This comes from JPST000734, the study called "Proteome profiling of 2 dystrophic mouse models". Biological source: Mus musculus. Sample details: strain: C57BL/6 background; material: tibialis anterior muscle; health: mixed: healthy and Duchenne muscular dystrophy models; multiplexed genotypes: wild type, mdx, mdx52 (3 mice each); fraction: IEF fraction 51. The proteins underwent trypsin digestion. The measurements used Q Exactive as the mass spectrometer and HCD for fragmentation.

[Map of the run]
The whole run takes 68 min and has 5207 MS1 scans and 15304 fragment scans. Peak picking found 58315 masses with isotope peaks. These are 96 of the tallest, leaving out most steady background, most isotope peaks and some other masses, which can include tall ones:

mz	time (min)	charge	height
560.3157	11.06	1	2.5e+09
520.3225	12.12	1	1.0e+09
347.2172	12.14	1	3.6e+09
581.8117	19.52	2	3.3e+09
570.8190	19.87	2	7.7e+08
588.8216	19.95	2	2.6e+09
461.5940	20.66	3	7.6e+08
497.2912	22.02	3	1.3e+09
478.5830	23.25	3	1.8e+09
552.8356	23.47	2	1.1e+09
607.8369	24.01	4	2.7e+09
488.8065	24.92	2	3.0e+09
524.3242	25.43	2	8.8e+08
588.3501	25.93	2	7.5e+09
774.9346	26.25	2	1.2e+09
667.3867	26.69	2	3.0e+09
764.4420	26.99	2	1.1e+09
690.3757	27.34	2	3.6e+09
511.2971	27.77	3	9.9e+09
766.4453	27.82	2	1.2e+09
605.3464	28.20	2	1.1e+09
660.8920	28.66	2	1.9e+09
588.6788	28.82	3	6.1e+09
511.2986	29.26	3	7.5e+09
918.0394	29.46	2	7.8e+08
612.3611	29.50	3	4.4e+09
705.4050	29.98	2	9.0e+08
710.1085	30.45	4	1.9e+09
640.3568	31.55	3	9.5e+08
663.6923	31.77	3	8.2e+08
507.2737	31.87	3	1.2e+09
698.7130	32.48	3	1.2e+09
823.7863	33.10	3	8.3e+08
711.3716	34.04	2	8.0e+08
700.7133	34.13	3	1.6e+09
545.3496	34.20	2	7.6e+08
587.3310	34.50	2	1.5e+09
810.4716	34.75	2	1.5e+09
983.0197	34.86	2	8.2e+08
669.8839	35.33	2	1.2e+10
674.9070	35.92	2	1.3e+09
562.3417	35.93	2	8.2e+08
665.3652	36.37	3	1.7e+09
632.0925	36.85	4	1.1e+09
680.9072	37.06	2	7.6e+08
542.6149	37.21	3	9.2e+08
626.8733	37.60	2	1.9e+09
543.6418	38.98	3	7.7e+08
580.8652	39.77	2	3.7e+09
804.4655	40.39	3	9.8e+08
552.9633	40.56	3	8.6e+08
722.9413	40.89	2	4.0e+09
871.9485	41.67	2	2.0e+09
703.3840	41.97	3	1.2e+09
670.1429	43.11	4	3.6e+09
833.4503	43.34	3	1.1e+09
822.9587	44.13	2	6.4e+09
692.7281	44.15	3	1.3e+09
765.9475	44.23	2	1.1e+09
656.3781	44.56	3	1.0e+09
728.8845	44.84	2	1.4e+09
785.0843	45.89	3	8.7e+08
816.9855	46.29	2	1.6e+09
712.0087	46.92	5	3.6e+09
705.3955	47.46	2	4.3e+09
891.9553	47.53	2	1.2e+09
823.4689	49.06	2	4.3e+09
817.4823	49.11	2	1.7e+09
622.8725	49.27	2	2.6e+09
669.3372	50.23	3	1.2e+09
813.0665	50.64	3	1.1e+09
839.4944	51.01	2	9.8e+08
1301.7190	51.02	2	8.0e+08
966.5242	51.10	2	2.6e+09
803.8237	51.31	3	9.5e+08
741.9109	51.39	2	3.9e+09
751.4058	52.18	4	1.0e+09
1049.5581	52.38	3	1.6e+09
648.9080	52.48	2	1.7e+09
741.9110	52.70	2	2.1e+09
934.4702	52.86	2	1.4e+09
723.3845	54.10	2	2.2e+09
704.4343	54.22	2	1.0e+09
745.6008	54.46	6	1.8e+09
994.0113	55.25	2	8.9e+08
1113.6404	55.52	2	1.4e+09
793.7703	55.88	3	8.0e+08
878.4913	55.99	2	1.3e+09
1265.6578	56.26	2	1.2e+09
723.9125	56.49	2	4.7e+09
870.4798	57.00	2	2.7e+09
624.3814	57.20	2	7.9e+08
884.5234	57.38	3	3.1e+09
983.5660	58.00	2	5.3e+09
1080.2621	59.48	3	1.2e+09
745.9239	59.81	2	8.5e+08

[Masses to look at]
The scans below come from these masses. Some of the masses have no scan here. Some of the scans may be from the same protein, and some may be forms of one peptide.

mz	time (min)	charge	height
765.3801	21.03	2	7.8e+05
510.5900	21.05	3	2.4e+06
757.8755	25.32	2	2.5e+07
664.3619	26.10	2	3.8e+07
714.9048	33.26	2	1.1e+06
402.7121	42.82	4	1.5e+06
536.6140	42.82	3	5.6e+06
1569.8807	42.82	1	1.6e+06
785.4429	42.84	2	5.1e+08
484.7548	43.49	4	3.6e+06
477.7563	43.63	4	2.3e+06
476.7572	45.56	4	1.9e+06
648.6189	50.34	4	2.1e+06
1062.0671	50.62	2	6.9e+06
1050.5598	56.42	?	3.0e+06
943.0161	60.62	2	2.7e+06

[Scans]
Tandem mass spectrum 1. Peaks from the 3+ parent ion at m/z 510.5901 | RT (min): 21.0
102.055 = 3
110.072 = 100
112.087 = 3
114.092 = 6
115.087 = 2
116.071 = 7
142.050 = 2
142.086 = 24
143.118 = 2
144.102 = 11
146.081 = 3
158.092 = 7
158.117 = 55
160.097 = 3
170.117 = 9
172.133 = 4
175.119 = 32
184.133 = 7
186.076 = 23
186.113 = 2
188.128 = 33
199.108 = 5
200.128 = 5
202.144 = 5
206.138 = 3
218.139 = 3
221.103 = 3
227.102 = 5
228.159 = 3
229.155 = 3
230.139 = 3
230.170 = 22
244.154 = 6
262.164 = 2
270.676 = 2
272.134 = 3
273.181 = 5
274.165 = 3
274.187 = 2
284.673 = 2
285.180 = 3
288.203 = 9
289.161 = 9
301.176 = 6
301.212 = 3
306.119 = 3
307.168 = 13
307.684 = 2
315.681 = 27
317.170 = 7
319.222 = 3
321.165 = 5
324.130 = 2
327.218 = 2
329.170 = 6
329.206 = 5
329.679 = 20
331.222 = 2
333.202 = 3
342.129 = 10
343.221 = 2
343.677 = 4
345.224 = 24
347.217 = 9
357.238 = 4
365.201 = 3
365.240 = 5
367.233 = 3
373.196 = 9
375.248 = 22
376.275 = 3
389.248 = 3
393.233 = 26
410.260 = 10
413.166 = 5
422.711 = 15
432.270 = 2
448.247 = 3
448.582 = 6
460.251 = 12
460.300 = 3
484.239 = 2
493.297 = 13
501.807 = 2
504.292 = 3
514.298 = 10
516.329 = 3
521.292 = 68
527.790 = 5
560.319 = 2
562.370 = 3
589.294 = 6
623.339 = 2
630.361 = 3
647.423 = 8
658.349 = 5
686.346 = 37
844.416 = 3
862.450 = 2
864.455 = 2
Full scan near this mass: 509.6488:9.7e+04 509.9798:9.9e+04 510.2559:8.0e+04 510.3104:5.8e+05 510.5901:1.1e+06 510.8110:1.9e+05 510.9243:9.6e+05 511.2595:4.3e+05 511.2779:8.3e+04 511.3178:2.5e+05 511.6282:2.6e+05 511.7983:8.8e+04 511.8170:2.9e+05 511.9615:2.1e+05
Sequences that fit:
1) (+229.16)-YQHADPEDAVR (secure)
Protein: N-acyl-phosphatidylethanolamine-hydrolyzing phospholipase D (Napepld, Q8BH82)
Assigned peaks: 110.072 is immonium H, 521.292 is b2, 686.346 is y6, 175.119 is y1, 393.233 is b1, 345.224 is y3, 230.170 is tag ion, 329.679 is b3 2+, 422.711 is b5 2+, 493.297 is a2, 460.251 is y4, 342.129 is int. DPE, 158.092 is y1-NH3, 589.294 is y5, 413.166 is int. ADPE, 199.108 is int. PE-CO, 365.240 is a1, 227.102 is int. PE, 658.349 is b3, 321.165 is b3-NH3 2+, 343.677 is y6 2+, 112.087 is immonium R-NH3, 844.416 is b5, 365.201 is b4 2+, 630.361 is a3, 102.055 is immonium E, 274.187 is y2, 324.130 is int. HAD

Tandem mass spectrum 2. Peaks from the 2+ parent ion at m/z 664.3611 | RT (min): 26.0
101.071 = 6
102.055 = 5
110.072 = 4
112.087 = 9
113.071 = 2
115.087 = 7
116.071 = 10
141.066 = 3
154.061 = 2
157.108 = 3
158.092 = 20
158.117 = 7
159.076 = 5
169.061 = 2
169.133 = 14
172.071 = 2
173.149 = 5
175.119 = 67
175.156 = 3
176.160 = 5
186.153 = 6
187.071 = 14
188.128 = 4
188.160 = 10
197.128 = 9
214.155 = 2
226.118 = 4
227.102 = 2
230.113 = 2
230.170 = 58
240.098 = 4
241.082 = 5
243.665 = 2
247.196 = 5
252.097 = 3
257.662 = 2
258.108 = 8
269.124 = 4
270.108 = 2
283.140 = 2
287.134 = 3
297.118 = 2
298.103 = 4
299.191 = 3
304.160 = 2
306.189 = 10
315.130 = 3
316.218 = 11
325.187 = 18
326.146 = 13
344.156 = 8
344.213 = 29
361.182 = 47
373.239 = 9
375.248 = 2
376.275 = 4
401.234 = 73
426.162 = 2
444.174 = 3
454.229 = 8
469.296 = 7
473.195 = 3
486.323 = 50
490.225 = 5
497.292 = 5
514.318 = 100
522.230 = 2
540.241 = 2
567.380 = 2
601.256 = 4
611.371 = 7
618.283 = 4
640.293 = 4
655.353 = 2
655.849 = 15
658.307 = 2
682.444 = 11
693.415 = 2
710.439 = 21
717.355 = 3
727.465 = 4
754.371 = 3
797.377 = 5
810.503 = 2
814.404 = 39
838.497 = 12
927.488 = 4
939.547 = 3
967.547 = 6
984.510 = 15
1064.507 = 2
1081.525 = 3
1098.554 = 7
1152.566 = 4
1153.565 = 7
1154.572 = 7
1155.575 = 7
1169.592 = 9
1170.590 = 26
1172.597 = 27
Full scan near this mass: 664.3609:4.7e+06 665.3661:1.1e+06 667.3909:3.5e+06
Sequences that fit:
1) (+229.16)-NGLPVQEGER (secure)
Protein: Myosin-binding protein C, slow-type (Mybpc1, Q6P6L5)
Assigned peaks: 514.318 is b3, 401.234 is b2, 175.119 is y1, 230.170 is tag ion, 486.323 is a3, 361.182 is y3, 814.404 is y7, 344.213 is b1, 710.439 is b5, 158.092 is y1-NH3, 325.187 is int. PVQ, 984.510 is y9, 655.849 is p-NH3 2+, 187.071 is int. EG, 169.133 is int. PV-CO, 838.497 is b6, 682.444 is a5, 316.218 is a1, 112.087 is immonium R-NH3, 197.128 is int. PV, 373.239 is a2, 344.156 is y3-NH3, 258.108 is int. QE, 454.229 is int. PVQE, 611.371 is b4, 967.547 is b7, 101.071 is immonium Q, 490.225 is y4, 797.377 is y7-NH3, 497.292 is b3-NH3, 159.076 is int. EG-CO, 102.055 is immonium E, 601.256 is y5-NH3, 640.293 is int. PVQEGE, 927.488 is y8, 240.098 is int. QE-H2O, 618.283 is y5, 717.355 is y6, 157.108 is y1-H2O, 939.547 is a7, 444.174 is int. QEGE, 473.195 is y4-NH3, 287.134 is y2-NH3, 315.130 is int. QEG, 810.503 is a6, 169.061 is int. EG-H2O, 655.353 is p-H2O 2+, 230.113 is int. QE-CO, 304.160 is y2, 297.118 is int. QEG-H2O, 693.415 is b5-NH3

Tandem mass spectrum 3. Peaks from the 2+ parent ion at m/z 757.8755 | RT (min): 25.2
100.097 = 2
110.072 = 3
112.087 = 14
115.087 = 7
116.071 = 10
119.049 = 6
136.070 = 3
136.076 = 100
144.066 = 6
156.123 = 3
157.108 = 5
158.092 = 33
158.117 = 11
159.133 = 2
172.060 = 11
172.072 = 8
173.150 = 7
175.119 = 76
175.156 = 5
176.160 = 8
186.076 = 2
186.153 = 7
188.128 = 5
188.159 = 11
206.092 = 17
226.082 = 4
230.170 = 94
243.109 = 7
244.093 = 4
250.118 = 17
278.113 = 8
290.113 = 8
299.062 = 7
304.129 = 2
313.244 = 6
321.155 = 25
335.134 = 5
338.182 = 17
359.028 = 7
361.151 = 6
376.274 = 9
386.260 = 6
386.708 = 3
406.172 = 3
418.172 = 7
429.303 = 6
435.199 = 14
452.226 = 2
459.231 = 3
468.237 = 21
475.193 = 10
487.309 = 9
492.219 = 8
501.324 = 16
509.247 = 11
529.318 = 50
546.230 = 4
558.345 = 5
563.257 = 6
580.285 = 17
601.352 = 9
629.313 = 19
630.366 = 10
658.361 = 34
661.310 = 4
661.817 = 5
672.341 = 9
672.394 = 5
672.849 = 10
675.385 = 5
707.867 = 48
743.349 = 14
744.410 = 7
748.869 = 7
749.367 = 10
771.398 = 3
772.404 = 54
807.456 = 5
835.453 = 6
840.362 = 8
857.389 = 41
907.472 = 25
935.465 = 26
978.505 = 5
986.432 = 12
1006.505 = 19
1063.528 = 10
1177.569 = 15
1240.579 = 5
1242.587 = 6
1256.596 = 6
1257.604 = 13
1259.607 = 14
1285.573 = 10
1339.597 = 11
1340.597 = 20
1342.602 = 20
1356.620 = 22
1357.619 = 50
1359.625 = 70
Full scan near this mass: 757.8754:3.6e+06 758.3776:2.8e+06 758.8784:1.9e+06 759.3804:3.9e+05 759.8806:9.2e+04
Sequences that fit:
1) (+229.16)-AK(+100.02)ENYAGNYR (probable)
Protein: Myosin-binding protein C, slow-type (Mybpc1, Q6P6L5)
Assigned peaks: 136.076 is immonium Y, 230.170 is tag ion, 175.119 is y1, 772.404 is b4, 529.318 is b2, 857.389 is y7, 658.361 is b3, 158.092 is y1-NH3, 935.465 is b5, 321.155 is y2-NH3, 907.472 is a5, 468.237 is b5 2+, 1006.505 is b6, 338.182 is y2, 580.285 is y5, 250.118 is int. NY-CO, 501.324 is a2, 1177.569 is b8, 743.349 is y6, 435.199 is y3-NH3, 112.087 is immonium R-NH3, 986.432 is y8, 509.247 is y4, 749.367 is p-NH3 2+, 630.366 is a3, 1063.528 is b7, 840.362 is y7-NH3, 278.113 is int. NY, 492.219 is y4-NH3, 172.072 is int. GN, 744.410 is a4, 243.109 is int. AGN, 748.869 is p-H2O 2+, 563.257 is y5-NH3, 978.505 is a6, 157.108 is y1-H2O, 335.134 is int. GNY, 661.817 is b9-H2O 2+, 244.093 is int. EN, 226.082 is int. EN-H2O, 459.231 is b5-H2O 2+, 406.172 is int. NYAG, 452.226 is y3

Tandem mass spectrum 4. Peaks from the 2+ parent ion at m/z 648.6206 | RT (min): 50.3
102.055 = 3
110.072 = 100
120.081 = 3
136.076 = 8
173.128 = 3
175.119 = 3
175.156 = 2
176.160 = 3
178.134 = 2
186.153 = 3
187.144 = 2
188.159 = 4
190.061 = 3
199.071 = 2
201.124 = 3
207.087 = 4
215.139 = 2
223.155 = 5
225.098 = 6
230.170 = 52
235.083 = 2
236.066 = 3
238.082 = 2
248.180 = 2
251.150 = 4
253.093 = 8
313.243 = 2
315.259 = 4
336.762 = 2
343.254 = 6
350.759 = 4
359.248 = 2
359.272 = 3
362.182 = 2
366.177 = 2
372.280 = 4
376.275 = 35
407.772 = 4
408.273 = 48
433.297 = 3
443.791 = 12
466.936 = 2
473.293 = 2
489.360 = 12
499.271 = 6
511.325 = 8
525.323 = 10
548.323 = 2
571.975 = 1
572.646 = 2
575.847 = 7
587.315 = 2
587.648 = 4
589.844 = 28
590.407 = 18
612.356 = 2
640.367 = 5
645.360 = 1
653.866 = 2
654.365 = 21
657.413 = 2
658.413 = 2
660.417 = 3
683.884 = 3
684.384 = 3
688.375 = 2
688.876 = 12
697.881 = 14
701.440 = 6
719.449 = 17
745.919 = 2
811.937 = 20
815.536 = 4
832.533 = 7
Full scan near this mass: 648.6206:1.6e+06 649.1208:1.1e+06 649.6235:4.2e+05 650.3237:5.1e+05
Sequences that fit: not identified

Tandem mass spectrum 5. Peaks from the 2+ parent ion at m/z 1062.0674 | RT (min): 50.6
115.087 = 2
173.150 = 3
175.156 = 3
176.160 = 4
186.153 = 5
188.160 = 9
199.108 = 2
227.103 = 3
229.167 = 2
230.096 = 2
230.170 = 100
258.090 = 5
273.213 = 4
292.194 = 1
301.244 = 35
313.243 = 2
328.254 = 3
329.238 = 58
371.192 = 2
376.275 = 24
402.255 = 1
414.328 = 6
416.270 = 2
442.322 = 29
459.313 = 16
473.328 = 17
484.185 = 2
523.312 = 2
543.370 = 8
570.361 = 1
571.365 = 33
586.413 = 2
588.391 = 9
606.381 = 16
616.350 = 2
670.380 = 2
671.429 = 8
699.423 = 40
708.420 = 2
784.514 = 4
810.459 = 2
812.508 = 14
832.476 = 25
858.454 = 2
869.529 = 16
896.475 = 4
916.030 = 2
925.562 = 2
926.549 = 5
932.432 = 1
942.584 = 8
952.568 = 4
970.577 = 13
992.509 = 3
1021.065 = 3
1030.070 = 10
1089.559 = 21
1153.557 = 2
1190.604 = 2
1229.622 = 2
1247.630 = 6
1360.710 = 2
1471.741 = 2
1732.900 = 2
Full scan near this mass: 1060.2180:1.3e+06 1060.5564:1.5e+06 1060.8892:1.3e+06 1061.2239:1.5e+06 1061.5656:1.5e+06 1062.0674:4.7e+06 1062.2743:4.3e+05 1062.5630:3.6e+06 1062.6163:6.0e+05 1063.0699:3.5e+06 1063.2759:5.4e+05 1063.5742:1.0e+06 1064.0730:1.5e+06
Sequences that fit:
1) (+229.16)-VIEQLGTPC(+57.02)PEFM(+15.99)K(+229.16) (secure)
Protein: Mitogen-activated protein kinase 8 (Mapk8, Q91Y86) (or a close relative)
Assigned peaks: 230.170 is tag ion, 329.238 is b1, 699.423 is b4, 301.244 is a1, 571.365 is b3, 442.322 is b2, 832.476 is y5-CH4SO, 376.275 is y1, 1089.559 is y7-CH4SO, 606.381 is y3-CH4SO, 459.313 is y2-CH4SO, 869.529 is b6, 812.508 is b5, 970.577 is b7, 1030.070 is p-CH4SO 2+, 942.584 is a7, 671.429 is a4, 543.370 is a3, 1247.630 is y9-CH4SO, 414.328 is a2, 258.090 is int. PC(+57.02), 952.568 is b7-H2O, 784.514 is a5, 896.475 is y5, 227.103 is int. PE, 992.509 is y6-CH4SO, 1153.557 is y7, 371.192 is int. IEQ, 230.096 is int. PC(+57.02)-CO, 1360.710 is y10-CH4SO, 1190.604 is y8-CH4SO, 199.108 is int. TP, 484.185 is int. PC(+57.02)PE, 523.312 is y2, 670.380 is y3

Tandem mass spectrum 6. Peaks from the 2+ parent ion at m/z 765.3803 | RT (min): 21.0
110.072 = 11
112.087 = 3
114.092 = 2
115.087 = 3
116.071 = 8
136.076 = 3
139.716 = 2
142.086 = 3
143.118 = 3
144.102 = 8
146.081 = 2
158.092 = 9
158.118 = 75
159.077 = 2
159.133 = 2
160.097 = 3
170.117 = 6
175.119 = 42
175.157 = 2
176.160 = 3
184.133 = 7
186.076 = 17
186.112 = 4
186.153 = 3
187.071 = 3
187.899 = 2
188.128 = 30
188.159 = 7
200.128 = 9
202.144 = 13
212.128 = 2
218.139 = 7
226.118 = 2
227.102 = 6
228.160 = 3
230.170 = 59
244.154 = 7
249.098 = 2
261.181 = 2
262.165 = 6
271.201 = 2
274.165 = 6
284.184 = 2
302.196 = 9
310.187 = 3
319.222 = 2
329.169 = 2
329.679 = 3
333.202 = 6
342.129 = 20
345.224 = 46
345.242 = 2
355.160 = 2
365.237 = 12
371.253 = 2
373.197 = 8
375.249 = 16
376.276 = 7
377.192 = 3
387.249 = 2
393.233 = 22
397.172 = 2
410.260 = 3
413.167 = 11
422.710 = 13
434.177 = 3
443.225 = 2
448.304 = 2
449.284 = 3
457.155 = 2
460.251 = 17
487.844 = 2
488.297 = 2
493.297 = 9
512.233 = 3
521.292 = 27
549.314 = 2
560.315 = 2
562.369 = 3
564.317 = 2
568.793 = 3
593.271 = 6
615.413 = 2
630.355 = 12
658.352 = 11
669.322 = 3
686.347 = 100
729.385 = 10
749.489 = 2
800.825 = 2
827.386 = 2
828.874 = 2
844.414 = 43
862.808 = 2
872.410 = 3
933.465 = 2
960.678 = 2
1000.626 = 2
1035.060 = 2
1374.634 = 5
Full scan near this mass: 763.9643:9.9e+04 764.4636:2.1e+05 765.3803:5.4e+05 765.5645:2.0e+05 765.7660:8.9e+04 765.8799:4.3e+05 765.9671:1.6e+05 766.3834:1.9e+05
Same neutral mass as scan 1, in a different charge state and at about the same time. Recurring here: scan 1's b2, b3, b5, b5 2+, y1, y3, y4 and y6.
Sequences that fit:
1) (+229.16)-YQHADPEDAVR (secure)
Protein: N-acyl-phosphatidylethanolamine-hydrolyzing phospholipase D (Napepld, Q8BH82)
Assigned peaks: 686.347 is y6, 230.170 is tag ion, 345.224 is y3, 844.414 is b5, 175.119 is y1, 521.292 is b2, 393.233 is b1, 342.129 is int. DPE, 460.251 is y4, 422.710 is b5 2+, 365.237 is a1, 630.355 is a3, 110.072 is immonium H, 413.167 is int. ADPE, 658.352 is b3, 729.385 is b4, 158.092 is y1-NH3, 493.297 is a2, 593.271 is b8 2+, 227.102 is int. PE, 187.071 is int. AD, 512.233 is int. PEDAV, 669.322 is y6-NH3, 872.410 is y8, 112.087 is immonium R-NH3, 136.076 is immonium Y, 159.077 is int. AD-CO, 827.386 is b5-NH3, 443.225 is y4-NH3, 457.155 is int. DPED

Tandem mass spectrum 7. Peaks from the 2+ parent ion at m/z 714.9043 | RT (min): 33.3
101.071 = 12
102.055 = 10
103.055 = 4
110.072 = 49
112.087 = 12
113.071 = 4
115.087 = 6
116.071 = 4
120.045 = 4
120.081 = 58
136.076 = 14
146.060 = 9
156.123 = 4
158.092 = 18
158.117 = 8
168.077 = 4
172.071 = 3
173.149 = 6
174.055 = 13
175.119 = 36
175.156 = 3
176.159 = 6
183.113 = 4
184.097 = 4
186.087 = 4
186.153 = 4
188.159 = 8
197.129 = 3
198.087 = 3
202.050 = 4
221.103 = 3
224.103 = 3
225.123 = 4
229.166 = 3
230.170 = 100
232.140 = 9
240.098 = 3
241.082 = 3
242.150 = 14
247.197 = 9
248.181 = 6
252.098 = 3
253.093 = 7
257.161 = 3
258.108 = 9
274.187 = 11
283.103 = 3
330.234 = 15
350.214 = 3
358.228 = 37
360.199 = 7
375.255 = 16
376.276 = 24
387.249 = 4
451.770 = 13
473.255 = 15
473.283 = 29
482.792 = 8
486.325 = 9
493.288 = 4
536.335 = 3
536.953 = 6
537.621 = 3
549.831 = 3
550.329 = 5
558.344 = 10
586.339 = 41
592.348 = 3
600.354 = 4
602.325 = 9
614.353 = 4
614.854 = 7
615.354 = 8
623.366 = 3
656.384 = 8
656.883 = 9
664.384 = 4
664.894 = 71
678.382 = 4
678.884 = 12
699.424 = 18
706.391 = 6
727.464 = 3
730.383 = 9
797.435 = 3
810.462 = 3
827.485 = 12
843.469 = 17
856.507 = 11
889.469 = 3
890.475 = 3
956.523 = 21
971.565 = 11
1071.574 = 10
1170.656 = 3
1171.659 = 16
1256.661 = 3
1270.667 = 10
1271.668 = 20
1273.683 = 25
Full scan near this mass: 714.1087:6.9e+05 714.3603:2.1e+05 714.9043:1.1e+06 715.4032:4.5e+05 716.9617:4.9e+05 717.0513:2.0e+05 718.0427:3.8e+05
Sequences that fit:
1) (+229.16)-QK(+100.02)LQELQGR (probable)
Protein: Apolipoprotein A-I (Apoa1, Q00623)
Assigned peaks: 230.170 is tag ion, 586.339 is b2, 358.228 is b1, 175.119 is y1, 473.283 is y4, 956.523 is b5, 158.092 is y1-NH3, 699.424 is b3, 843.469 is y7, 330.234 is a1, 101.071 is immonium Q, 112.087 is immonium R-NH3, 827.485 is b4, 558.344 is a2, 102.055 is immonium E, 1071.574 is y8, 730.383 is y6, 232.140 is y2, 602.325 is y5, 360.199 is y3, 706.391 is p-NH3 2+, 810.462 is b4-NH3

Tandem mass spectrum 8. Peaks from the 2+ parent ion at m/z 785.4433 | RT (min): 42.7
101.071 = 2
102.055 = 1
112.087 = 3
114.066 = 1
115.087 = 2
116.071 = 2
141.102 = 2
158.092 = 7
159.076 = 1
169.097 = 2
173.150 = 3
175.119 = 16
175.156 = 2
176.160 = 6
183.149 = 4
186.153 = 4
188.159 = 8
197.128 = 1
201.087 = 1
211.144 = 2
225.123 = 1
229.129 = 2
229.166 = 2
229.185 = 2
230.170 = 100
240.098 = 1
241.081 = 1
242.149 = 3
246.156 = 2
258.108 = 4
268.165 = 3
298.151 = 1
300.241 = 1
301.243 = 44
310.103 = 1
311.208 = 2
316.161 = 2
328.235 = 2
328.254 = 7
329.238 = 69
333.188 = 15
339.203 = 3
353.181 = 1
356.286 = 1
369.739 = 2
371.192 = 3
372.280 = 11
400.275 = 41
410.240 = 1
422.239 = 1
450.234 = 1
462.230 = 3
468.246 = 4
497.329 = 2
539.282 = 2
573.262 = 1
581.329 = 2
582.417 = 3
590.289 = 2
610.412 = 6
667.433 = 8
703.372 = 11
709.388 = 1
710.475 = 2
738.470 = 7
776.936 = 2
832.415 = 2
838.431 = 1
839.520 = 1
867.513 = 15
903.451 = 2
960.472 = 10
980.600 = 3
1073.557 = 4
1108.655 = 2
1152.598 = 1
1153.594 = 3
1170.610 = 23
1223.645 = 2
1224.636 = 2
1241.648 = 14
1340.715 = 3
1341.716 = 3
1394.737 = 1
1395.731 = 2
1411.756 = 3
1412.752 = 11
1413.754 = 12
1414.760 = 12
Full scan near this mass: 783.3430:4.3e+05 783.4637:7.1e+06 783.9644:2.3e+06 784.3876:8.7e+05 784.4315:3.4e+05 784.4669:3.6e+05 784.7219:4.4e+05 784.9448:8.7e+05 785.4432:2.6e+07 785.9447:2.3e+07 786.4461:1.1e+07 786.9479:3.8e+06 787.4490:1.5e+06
Sequences that fit:
1) (+229.16)-VAPLGAELQESAR (secure)
Protein: Apolipoprotein A-I (Apoa1, Q00623)
Assigned peaks: 230.170 is tag ion, 329.238 is b1, 301.243 is a1, 400.275 is b2, 1170.610 is y11, 175.119 is y1, 867.513 is b7, 333.188 is y3, 1241.648 is y12, 703.372 is y6, 372.280 is a2, 960.472 is y9, 667.433 is b5, 738.470 is b6, 158.092 is y1-NH3, 610.412 is b4, 468.246 is int. PLGAE, 258.108 is int. QE, 183.149 is int. PL-CO, 1073.557 is y10, 339.203 is int. APLG, 242.149 is int. LQ, 980.600 is b8, 1153.594 is y11-NH3, 268.165 is int. PLG, 112.087 is immonium R-NH3, 582.417 is a4, 462.230 is y4, 371.192 is int. ELQ, 246.156 is y2, 316.161 is y3-NH3, 903.451 is y8, 590.289 is y5, 229.129 is y2-NH3, 581.329 is int. PLGAEL, 1223.645 is y12-H2O, 832.415 is y7, 211.144 is int. PL, 497.329 is b3, 101.071 is immonium Q, 141.102 is int. AP-CO, 710.475 is a6, 169.097 is int. AP, 776.936 is p-NH3 2+, 1108.655 is b9, 1152.598 is y11-H2O, 102.055 is immonium E, 573.262 is y5-NH3, 839.520 is a7, 201.087 is int. AE, 159.076 is int. SA, 353.181 is int. ELQ-H2O, 240.098 is int. QE-H2O

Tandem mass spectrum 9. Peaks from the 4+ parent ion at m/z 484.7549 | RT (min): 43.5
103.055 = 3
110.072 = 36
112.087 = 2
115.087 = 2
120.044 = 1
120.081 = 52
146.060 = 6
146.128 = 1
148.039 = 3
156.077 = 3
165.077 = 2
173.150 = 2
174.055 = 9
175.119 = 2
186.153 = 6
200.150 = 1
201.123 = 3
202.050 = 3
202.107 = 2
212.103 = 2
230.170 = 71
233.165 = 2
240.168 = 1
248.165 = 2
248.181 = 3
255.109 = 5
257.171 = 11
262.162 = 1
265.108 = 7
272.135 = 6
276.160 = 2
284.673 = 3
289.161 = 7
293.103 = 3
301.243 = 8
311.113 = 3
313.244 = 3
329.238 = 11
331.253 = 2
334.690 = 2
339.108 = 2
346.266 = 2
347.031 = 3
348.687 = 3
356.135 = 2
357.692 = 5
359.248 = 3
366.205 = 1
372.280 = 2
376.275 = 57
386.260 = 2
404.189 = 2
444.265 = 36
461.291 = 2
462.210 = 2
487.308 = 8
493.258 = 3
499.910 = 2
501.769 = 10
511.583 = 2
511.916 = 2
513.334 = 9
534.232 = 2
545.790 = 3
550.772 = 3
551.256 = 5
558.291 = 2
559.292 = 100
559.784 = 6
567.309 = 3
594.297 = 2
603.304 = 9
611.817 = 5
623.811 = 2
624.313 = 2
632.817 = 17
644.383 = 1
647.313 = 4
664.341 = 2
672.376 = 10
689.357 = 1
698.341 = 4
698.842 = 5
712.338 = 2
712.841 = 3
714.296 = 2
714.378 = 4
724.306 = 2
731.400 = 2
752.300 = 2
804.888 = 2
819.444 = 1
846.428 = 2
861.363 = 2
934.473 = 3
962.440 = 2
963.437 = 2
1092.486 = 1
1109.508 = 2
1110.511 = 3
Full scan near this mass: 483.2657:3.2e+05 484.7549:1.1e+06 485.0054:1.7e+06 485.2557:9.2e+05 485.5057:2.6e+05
Sequences that fit:
1) (+229.16)-VDDLFDRDW(+31.99)HK(+229.16) (probable)
Protein: Collagen, type XXII, alpha 1 (Col22a1, E9Q7P1)
Assigned peaks: 559.292 is b3, 230.170 is tag ion, 376.275 is y1, 120.081 is immonium F, 444.265 is b2, 110.072 is immonium H, 632.817 is y7 2+, 329.238 is b1, 257.171 is y2 2+, 672.376 is b4, 501.769 is y5 2+, 513.334 is y2, 603.304 is b8 2+, 301.243 is a1, 272.135 is int. DR, 357.692 is y3-NH3 2+, 714.378 is y3-NH3, 550.772 is y6-NH3 2+, 934.473 is b6, 712.841 is b9 2+ isotope, 545.790 is b7 2+, 493.258 is y5-NH3 2+, 359.248 is y1-NH3, 624.313 is y7-H2O 2+ isotope, 356.135 is int. W(+31.99)H, 846.428 is y4, 712.338 is b9 2+, 112.087 is immonium R-NH3, 623.811 is y7-H2O 2+, 594.297 is b8-H2O 2+, 534.232 is int. FDRD, 731.400 is y3, 689.357 is y8 2+, 644.383 is a4, 819.444 is b5, 366.205 is y3 2+

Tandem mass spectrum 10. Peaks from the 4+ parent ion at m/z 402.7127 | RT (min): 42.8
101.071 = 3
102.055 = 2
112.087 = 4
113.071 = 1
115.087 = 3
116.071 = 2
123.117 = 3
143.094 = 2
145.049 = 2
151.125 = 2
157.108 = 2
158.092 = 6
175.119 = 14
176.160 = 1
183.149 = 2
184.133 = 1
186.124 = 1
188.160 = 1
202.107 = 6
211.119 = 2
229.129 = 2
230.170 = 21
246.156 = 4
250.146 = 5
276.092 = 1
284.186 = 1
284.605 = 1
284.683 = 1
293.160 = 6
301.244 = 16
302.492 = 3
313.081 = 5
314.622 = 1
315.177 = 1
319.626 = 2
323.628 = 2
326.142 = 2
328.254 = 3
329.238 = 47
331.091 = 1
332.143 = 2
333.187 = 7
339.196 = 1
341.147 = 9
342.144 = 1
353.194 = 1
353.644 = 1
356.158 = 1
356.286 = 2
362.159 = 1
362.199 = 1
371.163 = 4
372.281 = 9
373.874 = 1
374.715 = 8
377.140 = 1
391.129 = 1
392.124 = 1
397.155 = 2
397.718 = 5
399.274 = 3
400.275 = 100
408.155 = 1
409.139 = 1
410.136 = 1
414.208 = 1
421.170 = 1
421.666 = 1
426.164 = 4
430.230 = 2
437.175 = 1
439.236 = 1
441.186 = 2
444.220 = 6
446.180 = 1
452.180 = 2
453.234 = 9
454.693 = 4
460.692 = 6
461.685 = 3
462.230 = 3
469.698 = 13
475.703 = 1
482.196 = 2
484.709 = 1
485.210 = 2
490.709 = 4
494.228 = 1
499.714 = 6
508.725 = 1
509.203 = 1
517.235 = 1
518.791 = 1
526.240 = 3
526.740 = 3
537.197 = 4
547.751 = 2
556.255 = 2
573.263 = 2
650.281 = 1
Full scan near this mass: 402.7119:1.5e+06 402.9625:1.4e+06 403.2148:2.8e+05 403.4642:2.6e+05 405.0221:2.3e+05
Compared with scan 8, this peptide measures about 37.95 Da heavier. Recurring here: that scan's b1, b2, y1, y2 and y3.
Sequences that fit:
1) (+229.16)-VAPLGAELQESAR with a calcium ion in place of two protons (+37.947 Da); the site is not settled (probable)
Protein: Apolipoprotein A-I (Apoa1, Q00623)
Assigned peaks: 400.275 is b2, 329.238 is b1, 230.170 is tag ion, 301.244 is a1, 175.119 is y1, 372.281 is a2, 333.187 is y3, 499.714 is y9 2+, 158.092 is y1-NH3, 112.087 is immonium R-NH3, 371.163 is y6 2+, 490.709 is y9-H2O 2+, 246.156 is y2, 101.071 is immonium Q, 157.108 is y1-H2O, 556.255 is y10 2+, 229.129 is y2-NH3, 102.055 is immonium E, 391.129 is int. LQE(+37.95)-H2O, 409.139 is int. LQE(+37.95), 362.159 is y6-H2O 2+, 315.177 is y3-H2O, 314.622 is y5 2+

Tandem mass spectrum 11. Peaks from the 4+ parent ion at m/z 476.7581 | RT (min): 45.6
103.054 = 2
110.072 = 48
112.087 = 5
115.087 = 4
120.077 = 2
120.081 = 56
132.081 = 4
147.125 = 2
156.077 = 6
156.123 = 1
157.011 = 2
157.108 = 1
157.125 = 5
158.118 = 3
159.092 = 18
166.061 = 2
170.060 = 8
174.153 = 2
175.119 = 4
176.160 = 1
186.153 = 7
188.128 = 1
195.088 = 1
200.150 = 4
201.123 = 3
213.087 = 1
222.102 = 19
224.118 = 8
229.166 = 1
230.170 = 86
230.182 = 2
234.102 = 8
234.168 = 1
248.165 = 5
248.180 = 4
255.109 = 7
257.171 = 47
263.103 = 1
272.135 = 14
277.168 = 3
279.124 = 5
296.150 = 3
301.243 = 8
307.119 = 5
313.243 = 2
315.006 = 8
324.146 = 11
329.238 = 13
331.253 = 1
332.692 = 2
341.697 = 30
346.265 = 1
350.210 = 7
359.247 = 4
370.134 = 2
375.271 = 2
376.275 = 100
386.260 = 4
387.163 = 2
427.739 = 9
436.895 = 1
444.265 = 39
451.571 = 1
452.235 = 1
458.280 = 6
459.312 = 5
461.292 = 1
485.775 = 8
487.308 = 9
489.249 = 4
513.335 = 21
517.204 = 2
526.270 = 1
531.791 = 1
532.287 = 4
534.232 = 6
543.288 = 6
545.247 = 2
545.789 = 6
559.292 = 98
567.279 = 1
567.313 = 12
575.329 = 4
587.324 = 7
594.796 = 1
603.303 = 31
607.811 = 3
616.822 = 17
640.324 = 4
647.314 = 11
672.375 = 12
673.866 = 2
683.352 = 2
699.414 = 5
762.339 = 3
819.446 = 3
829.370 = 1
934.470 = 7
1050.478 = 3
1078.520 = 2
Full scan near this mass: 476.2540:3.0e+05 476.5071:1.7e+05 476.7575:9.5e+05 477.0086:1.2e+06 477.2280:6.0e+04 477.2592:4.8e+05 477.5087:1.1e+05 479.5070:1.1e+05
Compared with scan 9, this peptide measures about 31.99 Da lighter. Shared peaks include that scan's b4, b5, b6, b7 2+, b8 2+, y1, y2 and y2 2+. Shifted by that mass, divided by the ion's charge: that scan's y3 to 699.414, y3 2+ to 350.210, y5 2+ to 485.775, y7 2+ to 616.822.
Sequences that fit:
1) (+229.16)-VDDLFDRDWHK(+229.16) (secure)
Protein: Collagen, type XXII, alpha 1 (Col22a1, E9Q7P1)
Assigned peaks: 376.275 is y1, 559.292 is b3, 230.170 is tag ion, 120.081 is immonium F, 110.072 is immonium H, 257.171 is y2 2+, 444.265 is b2, 603.303 is b8 2+, 341.697 is y3-NH3 2+, 513.335 is y2, 159.092 is immonium W, 616.822 is y7 2+, 272.135 is int. DR, 329.238 is b1, 672.375 is b4, 324.146 is int. WH, 301.243 is a1, 485.775 is y5 2+, 350.210 is y3 2+, 934.470 is b6, 543.288 is y6 2+, 534.232 is int. FDRD, 545.789 is b7 2+, 699.414 is y3, 112.087 is immonium R-NH3, 532.287 is int. LFDR, 359.247 is y1-NH3, 296.150 is int. WH-CO, 607.811 is y7-H2O 2+, 819.446 is b5, 387.163 is int. DRD, 263.103 is int. FD

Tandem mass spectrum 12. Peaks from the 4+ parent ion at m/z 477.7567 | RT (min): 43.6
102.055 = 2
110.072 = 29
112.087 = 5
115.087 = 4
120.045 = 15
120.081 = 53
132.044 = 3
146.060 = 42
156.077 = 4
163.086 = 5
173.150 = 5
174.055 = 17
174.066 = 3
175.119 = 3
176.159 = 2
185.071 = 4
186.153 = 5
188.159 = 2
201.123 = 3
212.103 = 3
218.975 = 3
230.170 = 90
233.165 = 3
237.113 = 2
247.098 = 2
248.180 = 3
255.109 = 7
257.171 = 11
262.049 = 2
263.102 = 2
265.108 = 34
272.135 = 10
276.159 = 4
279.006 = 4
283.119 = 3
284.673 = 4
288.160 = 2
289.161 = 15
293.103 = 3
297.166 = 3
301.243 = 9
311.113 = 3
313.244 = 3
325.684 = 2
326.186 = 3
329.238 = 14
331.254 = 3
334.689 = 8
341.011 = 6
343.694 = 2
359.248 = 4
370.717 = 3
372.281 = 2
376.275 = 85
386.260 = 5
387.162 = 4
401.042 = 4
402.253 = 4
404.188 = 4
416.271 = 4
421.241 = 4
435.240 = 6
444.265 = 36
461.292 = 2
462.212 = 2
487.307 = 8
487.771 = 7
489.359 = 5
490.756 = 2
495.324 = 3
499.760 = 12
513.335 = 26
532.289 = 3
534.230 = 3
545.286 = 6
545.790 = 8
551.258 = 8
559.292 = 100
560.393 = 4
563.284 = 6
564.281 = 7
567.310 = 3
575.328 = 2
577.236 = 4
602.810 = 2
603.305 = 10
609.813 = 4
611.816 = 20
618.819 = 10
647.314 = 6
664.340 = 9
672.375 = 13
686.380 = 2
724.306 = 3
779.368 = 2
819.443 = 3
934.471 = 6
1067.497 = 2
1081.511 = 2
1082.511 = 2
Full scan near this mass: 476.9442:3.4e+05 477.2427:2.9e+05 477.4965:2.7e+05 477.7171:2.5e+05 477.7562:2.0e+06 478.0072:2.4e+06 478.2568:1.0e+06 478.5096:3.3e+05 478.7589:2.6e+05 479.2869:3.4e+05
Relative to scan 11, the neutral mass is about 3.99 Da heavier. The peaks in common include scan 11's b4, b5, b6, b7 2+, b8 2+, y1, y2 and y2 2+. Moved by the same mass, divided by the ion's charge: scan 11's y5 2+ to 487.771, y6 2+ to 545.286, y7 2+ to 618.819.
Sequences that fit:
1) (+229.16)-VDDLFDRDW(+3.99)HK(+229.16) (probable)
Protein: Collagen, type XXII, alpha 1 (Col22a1, E9Q7P1)
Assigned peaks: 559.292 is b3, 230.170 is tag ion, 376.275 is y1, 120.081 is immonium F, 444.265 is b2, 110.072 is immonium H, 513.335 is y2, 329.238 is b1, 672.375 is b4, 257.171 is y2 2+, 603.305 is b8 2+, 618.819 is y7 2+, 272.135 is int. DR, 301.243 is a1, 545.790 is b7 2+, 487.771 is y5 2+, 545.286 is y6 2+, 934.471 is b6, 112.087 is immonium R-NH3, 359.248 is y1-NH3, 416.271 is a2, 387.162 is int. DRD, 609.813 is y7-H2O 2+, 577.236 is int. DRDW(+3.99), 819.443 is b5, 495.324 is y2-H2O, 532.289 is int. LFDR, 534.230 is int. FDRD, 343.694 is y3-NH3 2+, 462.212 is int. RDW(+3.99), 686.380 is y3-NH3, 263.102 is int. FD

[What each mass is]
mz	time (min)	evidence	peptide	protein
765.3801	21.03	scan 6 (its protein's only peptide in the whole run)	(+229.16)-YQHADPEDAVR	Napepld (rests on one peptide)
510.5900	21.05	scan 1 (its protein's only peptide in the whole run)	(+229.16)-YQHADPEDAVR	Napepld (rests on one peptide)
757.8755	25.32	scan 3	(+229.16)-AK(+100.02)ENYAGNYR	Mybpc1
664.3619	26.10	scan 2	(+229.16)-NGLPVQEGER	Mybpc1
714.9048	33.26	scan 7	(+229.16)-QK(+100.02)LQELQGR	Apoa1
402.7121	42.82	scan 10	(+229.16)-VAPLGAELQESAR, carrying a calcium ion in place of two protons (+37.947 Da) at an undetermined site	Apoa1
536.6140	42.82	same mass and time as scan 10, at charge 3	(+229.16)-VAPLGAELQESAR + a calcium ion in place of two protons (+37.947 Da) (site open)	Apoa1
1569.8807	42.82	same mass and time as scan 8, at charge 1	(+229.16)-VAPLGAELQESAR	Apoa1
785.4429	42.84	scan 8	(+229.16)-VAPLGAELQESAR	Apoa1
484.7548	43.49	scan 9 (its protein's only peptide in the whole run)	(+229.16)-VDDLFDRDW(+31.99)HK(+229.16)	Col22a1 (rests on one peptide)
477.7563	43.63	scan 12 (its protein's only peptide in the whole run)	(+229.16)-VDDLFDRDW(+3.99)HK(+229.16)	Col22a1 (rests on one peptide)
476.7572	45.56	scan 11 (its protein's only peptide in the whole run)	(+229.16)-VDDLFDRDWHK(+229.16)	Col22a1 (rests on one peptide)
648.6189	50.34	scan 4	unknown	-
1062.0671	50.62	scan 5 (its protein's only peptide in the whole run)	(+229.16)-VIEQLGTPC(+57.02)PEFM(+15.99)K(+229.16)	Mapk8 (or a close relative) (rests on one peptide)
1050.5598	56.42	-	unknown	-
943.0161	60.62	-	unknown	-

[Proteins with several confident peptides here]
- Scans 2 and 3: 2 peptides of Myosin-binding protein C, slow-type (Mybpc1, Q6P6L5). These scans cover residues 133-142 and 468-477 of its 1124 residues.
- Scans 7, 8 and 10: 2 peptides of Apolipoprotein A-I (Apoa1, Q00623). These scans cover residues 142-163 of its 264 residues.